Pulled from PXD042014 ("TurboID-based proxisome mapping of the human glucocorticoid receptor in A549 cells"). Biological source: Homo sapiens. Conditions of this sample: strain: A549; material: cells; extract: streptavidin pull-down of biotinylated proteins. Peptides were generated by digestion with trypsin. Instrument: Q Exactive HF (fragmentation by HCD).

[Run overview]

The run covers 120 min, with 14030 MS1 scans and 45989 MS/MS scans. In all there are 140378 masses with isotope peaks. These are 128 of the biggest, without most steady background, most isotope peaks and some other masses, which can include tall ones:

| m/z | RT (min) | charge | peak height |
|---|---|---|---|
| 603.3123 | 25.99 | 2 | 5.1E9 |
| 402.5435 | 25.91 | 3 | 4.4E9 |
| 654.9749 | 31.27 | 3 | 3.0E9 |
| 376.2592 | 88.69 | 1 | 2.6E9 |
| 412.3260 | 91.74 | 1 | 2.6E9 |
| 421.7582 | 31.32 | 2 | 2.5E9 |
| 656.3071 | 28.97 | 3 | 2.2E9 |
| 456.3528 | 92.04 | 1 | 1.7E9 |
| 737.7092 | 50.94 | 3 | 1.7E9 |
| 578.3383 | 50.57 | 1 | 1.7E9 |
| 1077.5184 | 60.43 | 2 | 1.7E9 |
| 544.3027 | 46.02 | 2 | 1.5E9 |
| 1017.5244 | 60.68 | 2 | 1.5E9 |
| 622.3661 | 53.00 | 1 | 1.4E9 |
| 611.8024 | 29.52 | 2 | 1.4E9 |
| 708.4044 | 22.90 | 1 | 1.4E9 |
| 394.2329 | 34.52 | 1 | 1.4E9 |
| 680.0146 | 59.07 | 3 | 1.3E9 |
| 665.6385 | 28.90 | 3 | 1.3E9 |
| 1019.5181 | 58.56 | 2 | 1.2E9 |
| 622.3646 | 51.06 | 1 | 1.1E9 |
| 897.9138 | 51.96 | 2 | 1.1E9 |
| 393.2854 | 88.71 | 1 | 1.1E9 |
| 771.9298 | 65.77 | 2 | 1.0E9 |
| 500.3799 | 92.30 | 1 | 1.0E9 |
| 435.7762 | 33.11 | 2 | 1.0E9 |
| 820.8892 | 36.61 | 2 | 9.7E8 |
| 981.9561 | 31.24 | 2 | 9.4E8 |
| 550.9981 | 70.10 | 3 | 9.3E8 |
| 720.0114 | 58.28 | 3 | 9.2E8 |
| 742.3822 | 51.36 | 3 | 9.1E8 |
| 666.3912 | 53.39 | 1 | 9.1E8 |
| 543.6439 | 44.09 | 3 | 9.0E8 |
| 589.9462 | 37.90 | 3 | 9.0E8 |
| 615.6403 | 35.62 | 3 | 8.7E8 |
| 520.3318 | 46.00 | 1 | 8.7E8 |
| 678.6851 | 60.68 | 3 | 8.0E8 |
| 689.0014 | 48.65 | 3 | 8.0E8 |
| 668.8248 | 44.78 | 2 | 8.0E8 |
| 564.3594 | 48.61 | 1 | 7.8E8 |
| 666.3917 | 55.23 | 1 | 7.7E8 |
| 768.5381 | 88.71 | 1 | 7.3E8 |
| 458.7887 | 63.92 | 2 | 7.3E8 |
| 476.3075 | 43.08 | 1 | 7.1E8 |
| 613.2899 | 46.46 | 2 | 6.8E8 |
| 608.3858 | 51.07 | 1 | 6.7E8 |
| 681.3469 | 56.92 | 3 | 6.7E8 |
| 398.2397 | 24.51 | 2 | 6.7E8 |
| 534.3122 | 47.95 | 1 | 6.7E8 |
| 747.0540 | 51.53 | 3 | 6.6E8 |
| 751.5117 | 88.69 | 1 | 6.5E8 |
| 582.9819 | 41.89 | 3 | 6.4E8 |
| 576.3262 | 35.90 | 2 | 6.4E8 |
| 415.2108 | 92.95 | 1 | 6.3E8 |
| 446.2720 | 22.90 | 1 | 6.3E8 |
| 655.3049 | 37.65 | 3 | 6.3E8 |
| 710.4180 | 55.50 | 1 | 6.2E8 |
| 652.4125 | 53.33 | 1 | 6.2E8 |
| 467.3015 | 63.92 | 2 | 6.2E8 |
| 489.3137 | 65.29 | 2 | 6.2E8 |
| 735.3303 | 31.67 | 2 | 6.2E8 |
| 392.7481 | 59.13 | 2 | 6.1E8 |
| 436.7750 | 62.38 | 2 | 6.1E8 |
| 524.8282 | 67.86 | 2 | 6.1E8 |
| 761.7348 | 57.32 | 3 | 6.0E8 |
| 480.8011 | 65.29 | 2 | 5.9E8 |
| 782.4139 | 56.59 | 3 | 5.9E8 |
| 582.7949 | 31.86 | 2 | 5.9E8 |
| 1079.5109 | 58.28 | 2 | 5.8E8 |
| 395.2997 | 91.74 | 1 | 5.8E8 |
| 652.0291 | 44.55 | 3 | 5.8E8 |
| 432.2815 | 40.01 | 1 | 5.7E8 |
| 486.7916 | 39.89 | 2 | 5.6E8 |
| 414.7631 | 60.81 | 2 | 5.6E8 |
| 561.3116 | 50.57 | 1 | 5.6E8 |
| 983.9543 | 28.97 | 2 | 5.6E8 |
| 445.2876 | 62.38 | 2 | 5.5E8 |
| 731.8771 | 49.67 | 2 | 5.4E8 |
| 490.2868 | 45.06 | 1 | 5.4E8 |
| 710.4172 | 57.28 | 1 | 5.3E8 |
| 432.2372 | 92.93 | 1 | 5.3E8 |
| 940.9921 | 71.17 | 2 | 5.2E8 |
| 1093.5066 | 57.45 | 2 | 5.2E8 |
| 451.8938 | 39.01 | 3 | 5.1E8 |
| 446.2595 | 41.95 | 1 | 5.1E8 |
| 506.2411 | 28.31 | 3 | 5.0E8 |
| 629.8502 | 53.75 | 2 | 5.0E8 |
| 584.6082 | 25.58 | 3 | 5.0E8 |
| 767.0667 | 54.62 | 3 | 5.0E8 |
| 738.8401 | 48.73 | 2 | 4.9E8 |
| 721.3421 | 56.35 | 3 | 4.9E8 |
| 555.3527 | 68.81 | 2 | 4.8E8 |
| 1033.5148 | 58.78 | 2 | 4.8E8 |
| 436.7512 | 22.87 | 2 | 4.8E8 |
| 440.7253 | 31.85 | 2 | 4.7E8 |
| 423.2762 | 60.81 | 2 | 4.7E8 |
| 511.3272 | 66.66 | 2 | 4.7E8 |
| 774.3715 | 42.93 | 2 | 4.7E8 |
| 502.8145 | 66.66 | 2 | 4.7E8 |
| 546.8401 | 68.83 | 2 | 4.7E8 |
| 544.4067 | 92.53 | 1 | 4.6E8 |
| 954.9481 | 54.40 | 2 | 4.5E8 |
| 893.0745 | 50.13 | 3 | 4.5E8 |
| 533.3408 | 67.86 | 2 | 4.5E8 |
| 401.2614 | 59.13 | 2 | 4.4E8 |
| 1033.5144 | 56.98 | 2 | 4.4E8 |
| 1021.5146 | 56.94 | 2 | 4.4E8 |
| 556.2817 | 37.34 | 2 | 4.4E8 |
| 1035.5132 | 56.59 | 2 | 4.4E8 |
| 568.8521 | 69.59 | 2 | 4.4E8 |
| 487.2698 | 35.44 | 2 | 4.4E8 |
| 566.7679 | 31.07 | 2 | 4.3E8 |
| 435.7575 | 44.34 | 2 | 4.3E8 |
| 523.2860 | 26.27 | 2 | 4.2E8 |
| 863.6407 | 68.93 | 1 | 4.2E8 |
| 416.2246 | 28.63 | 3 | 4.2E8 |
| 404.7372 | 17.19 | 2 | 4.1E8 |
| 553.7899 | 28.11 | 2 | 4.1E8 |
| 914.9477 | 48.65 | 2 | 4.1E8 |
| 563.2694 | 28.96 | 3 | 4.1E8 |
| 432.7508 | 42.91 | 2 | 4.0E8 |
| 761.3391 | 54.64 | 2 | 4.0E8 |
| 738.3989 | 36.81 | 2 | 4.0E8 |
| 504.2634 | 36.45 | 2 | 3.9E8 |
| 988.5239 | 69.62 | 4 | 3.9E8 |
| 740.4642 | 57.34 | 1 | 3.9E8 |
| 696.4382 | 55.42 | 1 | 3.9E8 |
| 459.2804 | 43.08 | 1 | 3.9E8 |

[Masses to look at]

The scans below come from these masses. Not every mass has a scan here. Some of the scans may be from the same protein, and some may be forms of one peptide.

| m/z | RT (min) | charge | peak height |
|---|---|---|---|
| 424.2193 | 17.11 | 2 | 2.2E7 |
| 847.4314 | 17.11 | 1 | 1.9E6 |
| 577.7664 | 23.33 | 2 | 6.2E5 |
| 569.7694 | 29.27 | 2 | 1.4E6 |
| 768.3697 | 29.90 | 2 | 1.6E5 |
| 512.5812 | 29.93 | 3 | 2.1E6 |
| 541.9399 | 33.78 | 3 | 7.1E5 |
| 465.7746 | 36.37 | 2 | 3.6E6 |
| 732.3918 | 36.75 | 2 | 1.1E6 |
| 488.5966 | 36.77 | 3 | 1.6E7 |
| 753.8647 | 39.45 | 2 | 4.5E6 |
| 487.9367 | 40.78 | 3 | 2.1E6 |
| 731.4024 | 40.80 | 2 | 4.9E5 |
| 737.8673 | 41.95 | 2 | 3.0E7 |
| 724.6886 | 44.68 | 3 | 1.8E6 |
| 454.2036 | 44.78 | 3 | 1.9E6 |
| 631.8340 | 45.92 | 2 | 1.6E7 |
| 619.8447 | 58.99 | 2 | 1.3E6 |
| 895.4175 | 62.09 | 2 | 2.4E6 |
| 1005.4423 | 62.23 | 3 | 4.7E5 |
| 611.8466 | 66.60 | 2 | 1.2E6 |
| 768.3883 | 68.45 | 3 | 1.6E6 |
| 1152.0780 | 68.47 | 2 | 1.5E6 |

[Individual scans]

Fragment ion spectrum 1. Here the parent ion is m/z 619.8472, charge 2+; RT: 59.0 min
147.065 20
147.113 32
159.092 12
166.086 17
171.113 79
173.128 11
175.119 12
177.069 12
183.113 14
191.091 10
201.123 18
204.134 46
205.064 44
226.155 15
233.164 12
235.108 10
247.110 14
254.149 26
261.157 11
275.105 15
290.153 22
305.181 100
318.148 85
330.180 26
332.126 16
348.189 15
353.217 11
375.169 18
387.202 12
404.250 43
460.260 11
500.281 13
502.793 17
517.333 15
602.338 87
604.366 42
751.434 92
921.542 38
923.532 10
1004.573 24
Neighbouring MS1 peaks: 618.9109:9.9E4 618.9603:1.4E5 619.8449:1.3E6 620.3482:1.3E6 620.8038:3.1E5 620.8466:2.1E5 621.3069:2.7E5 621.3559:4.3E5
Candidate sequences:
1. AVM(+15.99)GIFSLVTGK (99%)
Assigned peaks: 305.181 [y3+]; 751.434 [y7+]; 318.148 [b3+]; 171.113 [b2+]; 204.134 [y2+]; 205.064 [int. M(+15.99)G]; 404.250 [y4+]; 604.366 [y6+]; 921.542 [y9+]; 147.113 [y1+]; 254.149 [b3-CH4SO+]; 330.180 [int. IFS-H2O]; 1004.573 [y10-CH4SO+]; 290.153 [a3+]; 201.123 [int. SL]; 375.169 [b4+]; 517.333 [y5+]; 348.189 [int. IFS]; 183.113 [int. SL-H2O]; 247.110 [int. VM(+15.99)]; 177.069 [int. M(+15.99)G-CO]; 233.164 [int. IF-CO]; 173.128 [int. SL-CO]; 261.157 [int. IF]; 235.108 [int. FS]

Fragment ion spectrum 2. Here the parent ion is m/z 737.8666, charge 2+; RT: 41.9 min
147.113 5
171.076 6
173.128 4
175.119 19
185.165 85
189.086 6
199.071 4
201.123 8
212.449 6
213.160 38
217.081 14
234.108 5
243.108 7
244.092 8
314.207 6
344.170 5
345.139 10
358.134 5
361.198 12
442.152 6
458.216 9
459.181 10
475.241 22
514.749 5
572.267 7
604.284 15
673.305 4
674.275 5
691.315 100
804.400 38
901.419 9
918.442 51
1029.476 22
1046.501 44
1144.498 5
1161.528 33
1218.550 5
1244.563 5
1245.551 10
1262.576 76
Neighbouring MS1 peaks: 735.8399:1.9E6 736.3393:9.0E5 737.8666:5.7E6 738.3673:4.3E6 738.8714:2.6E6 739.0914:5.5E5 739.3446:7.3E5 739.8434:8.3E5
Candidate sequences:
1. LVTDQNISENWR (99%)
Assigned peaks: 691.315 [y5+]; 185.165 [a2+]; 1262.576 [y10+]; 918.442 [y7+]; 1046.501 [y8+]; 804.400 [y6+]; 213.160 [b2+]; 1161.528 [y9+]; 475.241 [y3+]; 1029.476 [y8-NH3+]; 175.119 [y1+]; 604.284 [y4+]; 217.081 [int. TD]; 361.198 [y2+]; 345.139 [int. TDQ]; 459.181 [int. TDQN]; 1245.551 [y10-NH3+]; 901.419 [y7-NH3+]; 458.216 [y3-NH3+]; 244.092 [int. DQ]; 201.123 [int. VT]; 243.108 [int. QN]; 572.267 [y9-H2O++]; 189.086 [int. TD-CO]; 314.207 [b3+]; 1244.563 [y10-H2O+]; 344.170 [y2-NH3+]; 358.134 [int. DQN]; 514.749 [y8-H2O++]; 1144.498 [y9-NH3+]; 173.128 [int. VT-CO]; 673.305 [y5-H2O+]; 199.071 [int. TD-H2O]

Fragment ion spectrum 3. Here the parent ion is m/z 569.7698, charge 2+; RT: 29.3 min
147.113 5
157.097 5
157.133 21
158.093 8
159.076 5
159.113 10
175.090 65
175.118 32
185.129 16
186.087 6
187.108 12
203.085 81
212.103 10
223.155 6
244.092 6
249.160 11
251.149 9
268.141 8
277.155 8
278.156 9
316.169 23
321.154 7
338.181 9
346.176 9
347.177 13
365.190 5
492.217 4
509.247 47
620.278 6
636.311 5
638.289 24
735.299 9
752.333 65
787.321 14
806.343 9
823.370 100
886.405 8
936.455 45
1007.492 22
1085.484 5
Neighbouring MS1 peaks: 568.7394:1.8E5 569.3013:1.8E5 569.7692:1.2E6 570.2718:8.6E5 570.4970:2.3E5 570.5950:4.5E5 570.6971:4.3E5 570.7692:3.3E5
Candidate sequences:
1. MALANEGNYR (99%)
Assigned peaks: 823.370 [y7+]; 203.085 [b2+]; 175.090 [a2+]; 752.333 [y6+]; 509.247 [y4+]; 936.455 [y8+]; 175.118 [y1+]; 638.289 [y5+]; 316.169 [b3+]; 1007.492 [y9+]; 157.133 [int. AL-CO]; 185.129 [int. AL]; 806.343 [y7-NH3+]; 338.181 [y2+]; 735.299 [y6-NH3+]; 158.093 [y1-NH3+]; 321.154 [y2-NH3+]; 620.278 [y5-H2O+]; 186.087 [int. AN]; 244.092 [int. NE]; 492.217 [y4-NH3+]

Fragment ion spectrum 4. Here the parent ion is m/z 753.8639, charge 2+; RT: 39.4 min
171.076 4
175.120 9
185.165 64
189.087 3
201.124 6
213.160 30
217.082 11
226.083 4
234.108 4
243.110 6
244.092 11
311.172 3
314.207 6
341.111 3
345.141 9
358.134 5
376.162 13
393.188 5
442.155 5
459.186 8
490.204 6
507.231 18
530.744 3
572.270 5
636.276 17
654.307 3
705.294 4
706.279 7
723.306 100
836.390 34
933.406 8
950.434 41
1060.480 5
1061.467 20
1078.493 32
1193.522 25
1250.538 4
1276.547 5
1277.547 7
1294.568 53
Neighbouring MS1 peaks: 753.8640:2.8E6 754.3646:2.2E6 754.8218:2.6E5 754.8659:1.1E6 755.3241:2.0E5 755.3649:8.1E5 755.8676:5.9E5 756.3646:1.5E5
Compared with scan 2, the neutral mass is about 31.99 Da heavier. Recurring here: that scan's b2+, b3+ and y1+. Shifted by that mass: that scan's y2+ to 393.188, y3+ to 507.231, y4+ to 636.276, y5+ to 723.306, y6+ to 836.390.
Candidate sequences:
1. LVTDQNISENW(+31.99)R (90%)
Assigned peaks: 723.306 [y5+]; 185.165 [a2+]; 1294.568 [y10+]; 950.434 [y7+]; 836.390 [y6+]; 1078.493 [y8+]; 213.160 [b2+]; 1193.522 [y9+]; 1061.467 [y8-NH3+]; 507.231 [y3+]; 636.276 [y4+]; 376.162 [y2-NH3+]; 217.082 [int. TD]; 244.092 [int. DQ]; 345.141 [int. TDQ]; 175.120 [y1+]; 459.186 [int. TDQN]; 933.406 [y7-NH3+]; 1277.547 [y10-NH3+]; 706.279 [y5-NH3+]; 243.110 [int. QN]; 490.204 [y3-NH3+]; 201.124 [int. VT]; 314.207 [b3+]; 358.134 [int. DQN]; 1060.480 [y8-H2O+]; 393.188 [y2+]; 1276.547 [y10-H2O+]; 705.294 [y5-H2O+]; 189.087 [int. TD-CO]; 530.744 [y8-H2O++]; 654.307 [b6-NH3+]

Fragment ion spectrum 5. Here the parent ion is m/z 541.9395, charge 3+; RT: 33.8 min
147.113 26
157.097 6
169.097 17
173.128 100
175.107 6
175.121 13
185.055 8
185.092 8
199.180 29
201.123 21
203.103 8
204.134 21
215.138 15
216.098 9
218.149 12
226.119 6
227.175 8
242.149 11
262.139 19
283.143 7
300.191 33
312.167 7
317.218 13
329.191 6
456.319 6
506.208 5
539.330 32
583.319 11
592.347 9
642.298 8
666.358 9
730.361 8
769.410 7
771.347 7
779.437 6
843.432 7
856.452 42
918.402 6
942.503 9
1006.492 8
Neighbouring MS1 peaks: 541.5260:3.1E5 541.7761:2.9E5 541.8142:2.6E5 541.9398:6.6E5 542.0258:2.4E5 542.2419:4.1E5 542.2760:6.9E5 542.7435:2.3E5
Candidate sequences:
1. SLTTSQYLM(+15.99)HEVAK (99%)
Assigned peaks: 173.128 [a2+]; 300.191 [y3-NH3+]; 147.113 [y1+]; 201.123 [b2+]; 215.138 [int. LT]; 317.218 [y3+]; 218.149 [y2+]; 583.319 [y5+]; 942.503 [y8-CH4SO+]; 216.098 [int. SQ]; 666.358 [y6-CH4SO+]; 1006.492 [y8+]; 185.092 [int. TT-H2O]; 203.103 [int. TT]; 730.361 [y6+]; 843.432 [y7+]; 779.437 [y7-CH4SO+]; 175.107 [int. TT-CO]

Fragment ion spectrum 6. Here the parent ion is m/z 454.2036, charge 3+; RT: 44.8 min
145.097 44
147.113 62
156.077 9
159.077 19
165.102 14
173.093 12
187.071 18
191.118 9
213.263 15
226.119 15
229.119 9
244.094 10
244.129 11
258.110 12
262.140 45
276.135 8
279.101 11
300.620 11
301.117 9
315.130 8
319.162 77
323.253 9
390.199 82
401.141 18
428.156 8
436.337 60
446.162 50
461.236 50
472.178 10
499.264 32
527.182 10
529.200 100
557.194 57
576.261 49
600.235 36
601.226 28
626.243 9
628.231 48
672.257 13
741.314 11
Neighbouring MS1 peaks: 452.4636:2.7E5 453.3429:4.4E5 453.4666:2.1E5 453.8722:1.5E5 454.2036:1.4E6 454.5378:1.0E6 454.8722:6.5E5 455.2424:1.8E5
Candidate sequences:
1. TAFQEALDAAGDK and an aluminium ion in place of three protons (+23.958 Da), position not fixed by the fragments (90%)
Assigned peaks: 390.199 [y4+]; 319.162 [y3+]; 147.113 [y1+]; 461.236 [y5+]; 576.261 [y6+]; 262.140 [y2+]; 145.097 [a2+]; 601.226 [b5+]; 159.077 [int. DA-CO]; 187.071 [int. DA]; 672.257 [b6+]; 173.093 [b2+]; 258.110 [int. DAA]; 244.129 [y2-H2O+]; 244.094 [int. AGD]; 229.119 [int. LD]; 276.135 [int. FQ]; 315.130 [int. DAAG]

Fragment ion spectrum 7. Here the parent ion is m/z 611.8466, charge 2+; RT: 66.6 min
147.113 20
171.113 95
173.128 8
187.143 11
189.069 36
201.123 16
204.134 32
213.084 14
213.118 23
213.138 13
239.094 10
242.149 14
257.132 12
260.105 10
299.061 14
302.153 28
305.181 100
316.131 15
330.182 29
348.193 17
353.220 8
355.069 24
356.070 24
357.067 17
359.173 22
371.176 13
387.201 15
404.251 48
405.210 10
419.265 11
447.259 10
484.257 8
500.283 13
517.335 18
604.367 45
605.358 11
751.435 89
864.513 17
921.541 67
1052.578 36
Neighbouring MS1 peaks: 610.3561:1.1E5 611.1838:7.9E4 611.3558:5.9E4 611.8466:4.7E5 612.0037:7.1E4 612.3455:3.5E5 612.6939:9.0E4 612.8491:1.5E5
Compared with scan 1, this peptide measures about 16.00 Da lighter. Recurring here: scan 1's y1+, y2+, y3+, y4+, y5+, y6+, y7+ and y9+. Moved by the same mass: that scan's b3+ to 302.153, b4+ to 359.173.
Candidate sequences:
1. AVMGIFSLVTGK (99%)
Assigned peaks: 305.181 [y3+]; 171.113 [b2+]; 751.435 [y7+]; 921.541 [y9+]; 404.251 [y4+]; 604.367 [y6+]; 1052.578 [y10+]; 189.069 [int. MG]; 204.134 [y2+]; 330.182 [int. IFS-H2O]; 302.153 [b3+]; 359.173 [b4+]; 147.113 [y1+]; 517.335 [y5+]; 864.513 [y8+]; 348.193 [int. IFS]; 201.123 [int. SL]; 447.259 [int. FSLV]; 405.210 [int. GIFS]; 173.128 [int. SL-CO]

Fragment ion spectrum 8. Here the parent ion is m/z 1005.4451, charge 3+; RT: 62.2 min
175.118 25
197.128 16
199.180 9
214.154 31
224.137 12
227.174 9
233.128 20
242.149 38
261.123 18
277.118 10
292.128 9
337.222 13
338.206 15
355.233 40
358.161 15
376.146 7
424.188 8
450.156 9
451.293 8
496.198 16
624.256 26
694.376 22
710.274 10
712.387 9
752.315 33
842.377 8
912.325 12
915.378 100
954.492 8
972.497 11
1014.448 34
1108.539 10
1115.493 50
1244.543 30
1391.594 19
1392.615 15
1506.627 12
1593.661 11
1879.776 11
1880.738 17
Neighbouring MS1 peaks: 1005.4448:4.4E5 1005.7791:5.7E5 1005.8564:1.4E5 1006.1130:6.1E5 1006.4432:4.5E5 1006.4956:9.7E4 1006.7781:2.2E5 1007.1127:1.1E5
Candidate sequences:
1. QLIIEDPYYGNDSDFETVYQQC(+119.00)VR (90%)
Assigned peaks: 915.378 [y6+]; 1115.493 [y8+]; 355.233 [b3+]; 242.149 [b2+]; 1014.448 [y7+]; 752.315 [y5+]; 214.154 [a2+]; 1244.543 [y9+]; 624.256 [y4+]; 175.118 [y1+]; 694.376 [b6-H2O+]; 233.128 [int. PY-CO]; 1391.594 [y10+]; 261.123 [int. PY]; 496.198 [y3+]; 338.206 [b3-NH3+]; 358.161 [int. IED]; 337.222 [b3-H2O+]; 224.137 [b2-H2O+]; 1506.627 [y11+]; 1593.661 [y12+]; 972.497 [b8+]; 710.274 [int. PYYGND]; 277.118 [int. FE]; 712.387 [b6+]; 199.180 [int. LI-CO]; 227.174 [int. LI]; 292.128 [int. YQ]; 451.293 [b4-NH3+]; 954.492 [b8-H2O+]; 424.188 [int. PYY]; 376.146 [int. DPY]

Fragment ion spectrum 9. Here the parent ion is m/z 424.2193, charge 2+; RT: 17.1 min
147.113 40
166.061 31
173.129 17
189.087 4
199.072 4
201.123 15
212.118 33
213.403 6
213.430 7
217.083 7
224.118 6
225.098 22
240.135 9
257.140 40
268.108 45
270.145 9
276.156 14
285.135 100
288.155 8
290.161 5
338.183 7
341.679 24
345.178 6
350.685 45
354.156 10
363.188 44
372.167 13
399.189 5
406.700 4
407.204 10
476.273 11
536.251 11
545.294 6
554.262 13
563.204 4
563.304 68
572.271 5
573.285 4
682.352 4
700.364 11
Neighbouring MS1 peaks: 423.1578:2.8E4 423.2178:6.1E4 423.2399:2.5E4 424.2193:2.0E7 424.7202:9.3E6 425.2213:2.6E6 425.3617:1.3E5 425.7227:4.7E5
Candidate sequences:
1. FHSLSEK (99%)
Assigned peaks: 285.135 [b2+]; 563.304 [y5+]; 350.685 [y6++]; 363.188 [y3+]; 257.140 [a2+]; 147.113 [y1+]; 341.679 [y6-H2O++]; 225.098 [int. HS]; 173.129 [int. SL-CO]; 201.123 [int. SL]; 276.156 [y2+]; 372.167 [b3+]; 700.364 [y6+]; 476.273 [y4+]; 354.156 [b3-H2O+]; 270.145 [int. SLS-H2O]; 288.155 [int. SLS]; 338.183 [int. HSL]; 217.083 [int. SE]; 545.294 [y5-H2O+]; 345.178 [y3-H2O+]; 199.072 [int. SE-H2O]; 682.352 [y6-H2O+]; 189.087 [int. SE-CO]

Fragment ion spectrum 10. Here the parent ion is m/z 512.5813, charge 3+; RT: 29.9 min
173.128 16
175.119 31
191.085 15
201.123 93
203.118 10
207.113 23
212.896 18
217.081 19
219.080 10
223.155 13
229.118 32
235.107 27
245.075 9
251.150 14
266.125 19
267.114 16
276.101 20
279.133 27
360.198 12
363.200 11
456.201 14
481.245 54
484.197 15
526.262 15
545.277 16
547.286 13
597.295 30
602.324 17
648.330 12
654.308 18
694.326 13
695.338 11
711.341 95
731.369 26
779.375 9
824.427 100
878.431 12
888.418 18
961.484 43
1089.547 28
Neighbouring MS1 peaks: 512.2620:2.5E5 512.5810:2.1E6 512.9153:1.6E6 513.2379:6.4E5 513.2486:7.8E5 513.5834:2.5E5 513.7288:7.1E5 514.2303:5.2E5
Candidate sequences:
1. VESMGAHLNAYSTR (99%)
Assigned peaks: 824.427 [y7+]; 711.341 [y6+]; 201.123 [a2+]; 481.245 [y8++]; 961.484 [y8+]; 229.118 [b2+]; 175.119 [y1+]; 597.295 [y5+]; 1089.547 [y10+]; 235.107 [int. AY]; 207.113 [int. AY-CO]; 276.101 [int. SMG]; 266.125 [int. GAH]; 217.081 [int. ES]; 654.308 [y12++]; 545.277 [y10++]; 191.085 [int. SM-CO]; 526.262 [y4+]; 251.150 [int. HL]; 223.155 [int. HL-CO]; 363.200 [y3+]; 219.080 [int. SM]

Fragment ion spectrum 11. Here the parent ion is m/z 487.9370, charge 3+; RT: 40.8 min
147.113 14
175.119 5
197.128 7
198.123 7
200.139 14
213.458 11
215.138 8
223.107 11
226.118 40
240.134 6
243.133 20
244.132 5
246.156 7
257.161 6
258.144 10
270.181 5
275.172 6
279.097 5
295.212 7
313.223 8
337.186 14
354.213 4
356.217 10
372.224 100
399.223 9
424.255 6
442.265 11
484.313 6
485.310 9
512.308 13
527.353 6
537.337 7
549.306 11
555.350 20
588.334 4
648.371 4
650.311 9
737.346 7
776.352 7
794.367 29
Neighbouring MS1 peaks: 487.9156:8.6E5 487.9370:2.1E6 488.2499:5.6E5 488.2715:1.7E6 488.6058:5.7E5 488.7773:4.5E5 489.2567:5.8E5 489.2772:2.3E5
Candidate sequences:
1. AKIELLGSYDPQK (99%)
Assigned peaks: 372.224 [y3+]; 226.118 [int. PQ]; 794.367 [y7+]; 243.133 [int. IE]; 555.350 [b5+]; 200.139 [b2+]; 147.113 [y1+]; 442.265 [b4+]; 258.144 [y2-NH3+]; 356.217 [int. IEL]; 650.311 [y5+]; 313.223 [b3+]; 215.138 [int. IE-CO]; 737.346 [y6+]; 537.337 [b5-H2O+]; 198.123 [int. PQ-CO]; 295.212 [b3-H2O+]; 776.352 [y7-H2O+]; 275.172 [y2+]; 484.313 [int. KIEL]; 257.161 [y2-H2O+]; 527.353 [a5+]; 424.255 [b4-H2O+]; 279.097 [int. YD]; 244.132 [y4++]; 354.213 [y3-H2O+]

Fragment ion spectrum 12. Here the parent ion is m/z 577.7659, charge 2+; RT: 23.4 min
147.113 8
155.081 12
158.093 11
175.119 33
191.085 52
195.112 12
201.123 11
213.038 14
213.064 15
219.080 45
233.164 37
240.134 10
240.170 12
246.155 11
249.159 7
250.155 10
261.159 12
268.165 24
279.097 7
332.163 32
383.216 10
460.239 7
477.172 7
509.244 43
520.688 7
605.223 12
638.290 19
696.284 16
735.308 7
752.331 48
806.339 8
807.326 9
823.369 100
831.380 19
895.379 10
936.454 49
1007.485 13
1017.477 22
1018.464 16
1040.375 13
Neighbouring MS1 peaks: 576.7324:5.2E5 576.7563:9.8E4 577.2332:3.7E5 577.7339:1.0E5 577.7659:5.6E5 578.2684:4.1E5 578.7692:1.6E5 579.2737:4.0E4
Against scan 3, this peptide measures about 15.99 Da heavier. The peaks in common include that scan's y1+, y4+, y5+, y6+, y7+, y8+ and y9+. Shifted by that mass: scan 3's b2+ to 219.080, b3+ to 332.163.
Candidate sequences:
1. M(+15.99)ALANEGNYR (99%)
Assigned peaks: 823.369 [y7+]; 191.085 [a2+]; 936.454 [y8+]; 752.331 [y6+]; 219.080 [b2+]; 509.244 [y4+]; 175.119 [y1+]; 332.163 [b3+]; 268.165 [b3-CH4SO+]; 638.290 [y5+]; 1007.485 [y9+]; 155.081 [b2-CH4SO+]; 158.093 [y1-NH3+]; 806.339 [y7-NH3+]; 735.308 [y6-NH3+]

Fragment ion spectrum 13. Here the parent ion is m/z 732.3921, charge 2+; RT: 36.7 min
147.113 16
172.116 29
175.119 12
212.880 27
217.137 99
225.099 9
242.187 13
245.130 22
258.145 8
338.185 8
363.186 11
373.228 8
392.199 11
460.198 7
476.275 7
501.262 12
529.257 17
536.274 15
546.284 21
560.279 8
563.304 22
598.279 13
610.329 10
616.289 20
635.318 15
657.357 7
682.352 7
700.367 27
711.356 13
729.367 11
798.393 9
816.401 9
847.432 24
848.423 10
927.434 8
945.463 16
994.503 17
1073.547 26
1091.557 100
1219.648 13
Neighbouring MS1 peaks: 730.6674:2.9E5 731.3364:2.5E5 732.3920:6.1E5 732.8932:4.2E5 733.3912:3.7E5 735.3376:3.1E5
Against scan 9, the neutral mass is about 616.35 Da heavier. Recurring here: scan 9's y1+, y3+, y4+, y5+ and y6+.
Candidate sequences:
1. MIKPFFHSLSEK (99%)
Assigned peaks: 1091.557 [y9+]; 217.137 [a2+]; 700.367 [y6+]; 1073.547 [y9-H2O+]; 847.432 [y7+]; 563.304 [y5+]; 245.130 [b2+]; 546.284 [y9++]; 616.289 [int. PFFHS]; 994.503 [y8+]; 529.257 [int. PFFH]; 147.113 [y1+]; 1219.648 [y10+]; 242.187 [int. IK]; 363.186 [y3+]; 392.199 [int. PFF]; 610.329 [y10++]; 225.099 [int. HS]; 373.228 [b3+]; 338.185 [int. HSL]; 258.145 [y2-H2O+]; 682.352 [y6-H2O+]; 476.275 [y4+]

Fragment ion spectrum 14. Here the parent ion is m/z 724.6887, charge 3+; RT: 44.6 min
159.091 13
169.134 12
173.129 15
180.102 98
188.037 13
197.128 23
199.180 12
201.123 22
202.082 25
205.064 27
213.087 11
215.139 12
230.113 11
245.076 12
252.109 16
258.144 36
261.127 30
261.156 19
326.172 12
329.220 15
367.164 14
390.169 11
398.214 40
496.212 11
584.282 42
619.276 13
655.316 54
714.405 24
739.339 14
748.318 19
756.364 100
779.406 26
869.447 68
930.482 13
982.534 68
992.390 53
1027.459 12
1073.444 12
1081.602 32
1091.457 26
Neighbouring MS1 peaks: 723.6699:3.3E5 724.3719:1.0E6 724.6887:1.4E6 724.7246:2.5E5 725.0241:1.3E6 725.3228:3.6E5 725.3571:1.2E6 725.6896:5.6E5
Candidate sequences:
1. LM(+15.99)ETQEEDVVLLTAGEHNK (99%)
Assigned peaks: 756.364 [y7+]; 869.447 [y8+]; 982.534 [y9+]; 655.316 [y6+]; 992.390 [b8+]; 584.282 [y5+]; 398.214 [y3+]; 1081.602 [y10+]; 261.127 [b2+]; 1091.457 [b9+]; 197.128 [b2-CH4SO+]; 261.156 [y2+]; 748.318 [b6+]; 252.109 [int. HN]; 739.339 [y7-NH3+]; 619.276 [b5+]; 1027.459 [b9-CH4SO+]; 326.172 [b3-CH4SO+]; 1073.444 [b9-H2O+]; 215.139 [int. LT]; 245.076 [int. ED]; 230.113 [int. TQ]; 390.169 [b3+]

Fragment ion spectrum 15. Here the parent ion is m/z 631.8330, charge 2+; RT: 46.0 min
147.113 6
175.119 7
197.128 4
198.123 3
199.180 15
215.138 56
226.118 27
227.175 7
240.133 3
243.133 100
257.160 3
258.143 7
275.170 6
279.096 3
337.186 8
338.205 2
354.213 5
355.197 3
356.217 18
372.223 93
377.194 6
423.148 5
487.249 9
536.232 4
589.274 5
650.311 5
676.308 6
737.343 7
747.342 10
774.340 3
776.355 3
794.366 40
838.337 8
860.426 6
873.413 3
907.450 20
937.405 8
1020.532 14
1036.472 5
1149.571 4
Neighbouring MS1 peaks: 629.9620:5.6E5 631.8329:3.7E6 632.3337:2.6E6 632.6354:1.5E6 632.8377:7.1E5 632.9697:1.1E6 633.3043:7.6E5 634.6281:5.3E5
Compared with scan 11, the neutral mass is about 199.14 Da lighter. Recurring here: scan 11's y1+, y2+, y3+, y5+, y6+ and y7+. Shifted by that mass: that scan's b4+ to 243.133 (b2+ here), b5+ to 356.217 (b3+ here).
Candidate sequences:
1. IELLGSYDPQK (99%)
Assigned peaks: 243.133 [b2+]; 372.223 [y3+]; 215.138 [a2+]; 794.366 [y7+]; 226.118 [int. PQ]; 907.450 [y8+]; 356.217 [b3+]; 199.180 [int. LL-CO]; 1020.532 [y9+]; 487.249 [y4+]; 227.175 [int. LL]; 737.343 [y6+]; 258.143 [y2-NH3+]; 147.113 [y1+]; 275.170 [y2+]; 650.311 [y5+]; 354.213 [y3-H2O+]; 423.148 [int. GSYD]; 1149.571 [y10+]; 198.123 [int. PQ-CO]; 257.160 [y2-H2O+]; 355.197 [y3-NH3+]; 279.096 [int. YD]; 776.355 [y7-H2O+]; 338.205 [b3-H2O+]

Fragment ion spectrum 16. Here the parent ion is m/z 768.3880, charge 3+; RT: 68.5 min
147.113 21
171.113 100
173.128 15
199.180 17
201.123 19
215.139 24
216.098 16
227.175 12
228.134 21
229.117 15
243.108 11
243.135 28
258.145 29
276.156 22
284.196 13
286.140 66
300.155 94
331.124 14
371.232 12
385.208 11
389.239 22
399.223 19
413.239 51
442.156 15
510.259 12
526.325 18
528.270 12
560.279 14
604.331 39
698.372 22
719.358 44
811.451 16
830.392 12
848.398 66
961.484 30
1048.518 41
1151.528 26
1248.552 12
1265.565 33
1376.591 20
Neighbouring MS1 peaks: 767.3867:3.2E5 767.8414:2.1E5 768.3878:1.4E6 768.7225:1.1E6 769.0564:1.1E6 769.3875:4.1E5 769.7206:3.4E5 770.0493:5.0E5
Candidate sequences:
1. AVELLGDIVQNCSLEDSQIEK (99%)
Assigned peaks: 171.113 [b2+]; 300.155 [b3+]; 286.140 [int. LGD]; 848.398 [y7+]; 413.239 [b4+]; 719.358 [y6+]; 1048.518 [y9+]; 604.331 [y5+]; 1265.565 [y11+]; 961.484 [y8+]; 258.145 [y2-H2O+]; 243.135 [int. EL]; 1151.528 [y10+]; 215.139 [int. EL-CO]; 276.156 [y2+]; 389.239 [y3+]; 698.372 [b7+]; 228.134 [int. VQ]; 147.113 [y1+]; 1376.591 [y12-NH3+]; 201.123 [int. SL]; 399.223 [int. LLGD]; 526.325 [b5+]; 199.180 [int. LL-CO]; 811.451 [b8+]; 216.098 [int. SQ]; 229.117 [int. VE]; 173.128 [int. SL-CO]; 331.124 [int. DSQ]; 284.196 [int. LLG]; 227.175 [int. LL]; 371.232 [y3-H2O+]; 1248.552 [y11-NH3+]; 830.392 [y7-H2O+]; 243.108 [int. QN]; 385.208 [int. GDIV]

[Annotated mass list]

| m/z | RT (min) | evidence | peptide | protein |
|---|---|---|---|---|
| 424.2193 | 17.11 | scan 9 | FHSLSEK | TXN |
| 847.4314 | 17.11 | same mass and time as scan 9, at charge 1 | FHSLSEK | TXN |
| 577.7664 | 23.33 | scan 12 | M(+15.99)ALANEGNYR | NADSYN1 |
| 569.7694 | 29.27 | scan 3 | MALANEGNYR | NADSYN1 |
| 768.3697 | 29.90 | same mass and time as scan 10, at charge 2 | VESMGAHLNAYSTR | UQCRC1 |
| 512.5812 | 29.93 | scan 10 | VESMGAHLNAYSTR | UQCRC1 |
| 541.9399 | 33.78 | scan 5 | SLTTSQYLM(+15.99)HEVAK | FAM120A |
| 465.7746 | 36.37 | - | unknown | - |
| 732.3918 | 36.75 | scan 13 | MIKPFFHSLSEK | TXN |
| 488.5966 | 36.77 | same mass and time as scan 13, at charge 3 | MIKPFFHSLSEK | TXN |
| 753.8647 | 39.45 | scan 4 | LVTDQNISENW(+31.99)R | ACP1 |
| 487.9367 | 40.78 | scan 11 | AKIELLGSYDPQK | ACP1 |
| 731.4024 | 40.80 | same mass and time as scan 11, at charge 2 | AKIELLGSYDPQK | ACP1 |
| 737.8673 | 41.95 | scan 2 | LVTDQNISENWR | ACP1 |
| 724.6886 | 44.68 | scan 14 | LM(+15.99)ETQEEDVVLLTAGEHNK | DARS2 |
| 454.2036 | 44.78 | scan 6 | TAFQEALDAAGDK and an aluminium ion in place of three protons (+23.958 Da), position not fixed by the fragments | TXN |
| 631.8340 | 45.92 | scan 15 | IELLGSYDPQK | ACP1 |
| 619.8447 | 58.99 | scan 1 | AVM(+15.99)GIFSLVTGK | NADSYN1 |
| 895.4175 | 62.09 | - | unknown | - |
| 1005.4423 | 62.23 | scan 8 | QLIIEDPYYGNDSDFETVYQQC(+119.00)VR | ACP1 |
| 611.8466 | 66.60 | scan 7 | AVMGIFSLVTGK | NADSYN1 |
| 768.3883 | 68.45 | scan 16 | AVELLGDIVQNCSLEDSQIEK | UQCRC1 |
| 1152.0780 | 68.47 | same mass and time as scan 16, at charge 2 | AVELLGDIVQNCSLEDSQIEK | UQCRC1 |

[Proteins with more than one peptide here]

- Scans 1, 3, 7 and 12: 2 peptides of Glutamine-dependent NAD(+) synthetase (NADSYN1, Q6IA69). These scans cover residues 115-124 and 453-464 of its 706 residues.
- Scans 2, 4, 8, 11 and 15: 4 peptides of Low molecular weight phosphotyrosine protein phosphatase (ACP1, P24666). These scans cover residues 30-41 and 112-148 of its 158 residues.
- Scans 6, 9 and 13: 3 peptides of Thioredoxin (TXN, P10599). These scans cover residues 9-21 and 37-48 of its 105 residues.
- Scans 10 and 16: 2 peptides of Cytochrome b-c1 complex subunit 1, mitochondrial (UQCRC1, P31930). These scans cover residues 113-126 and 143-163 of its 480 residues.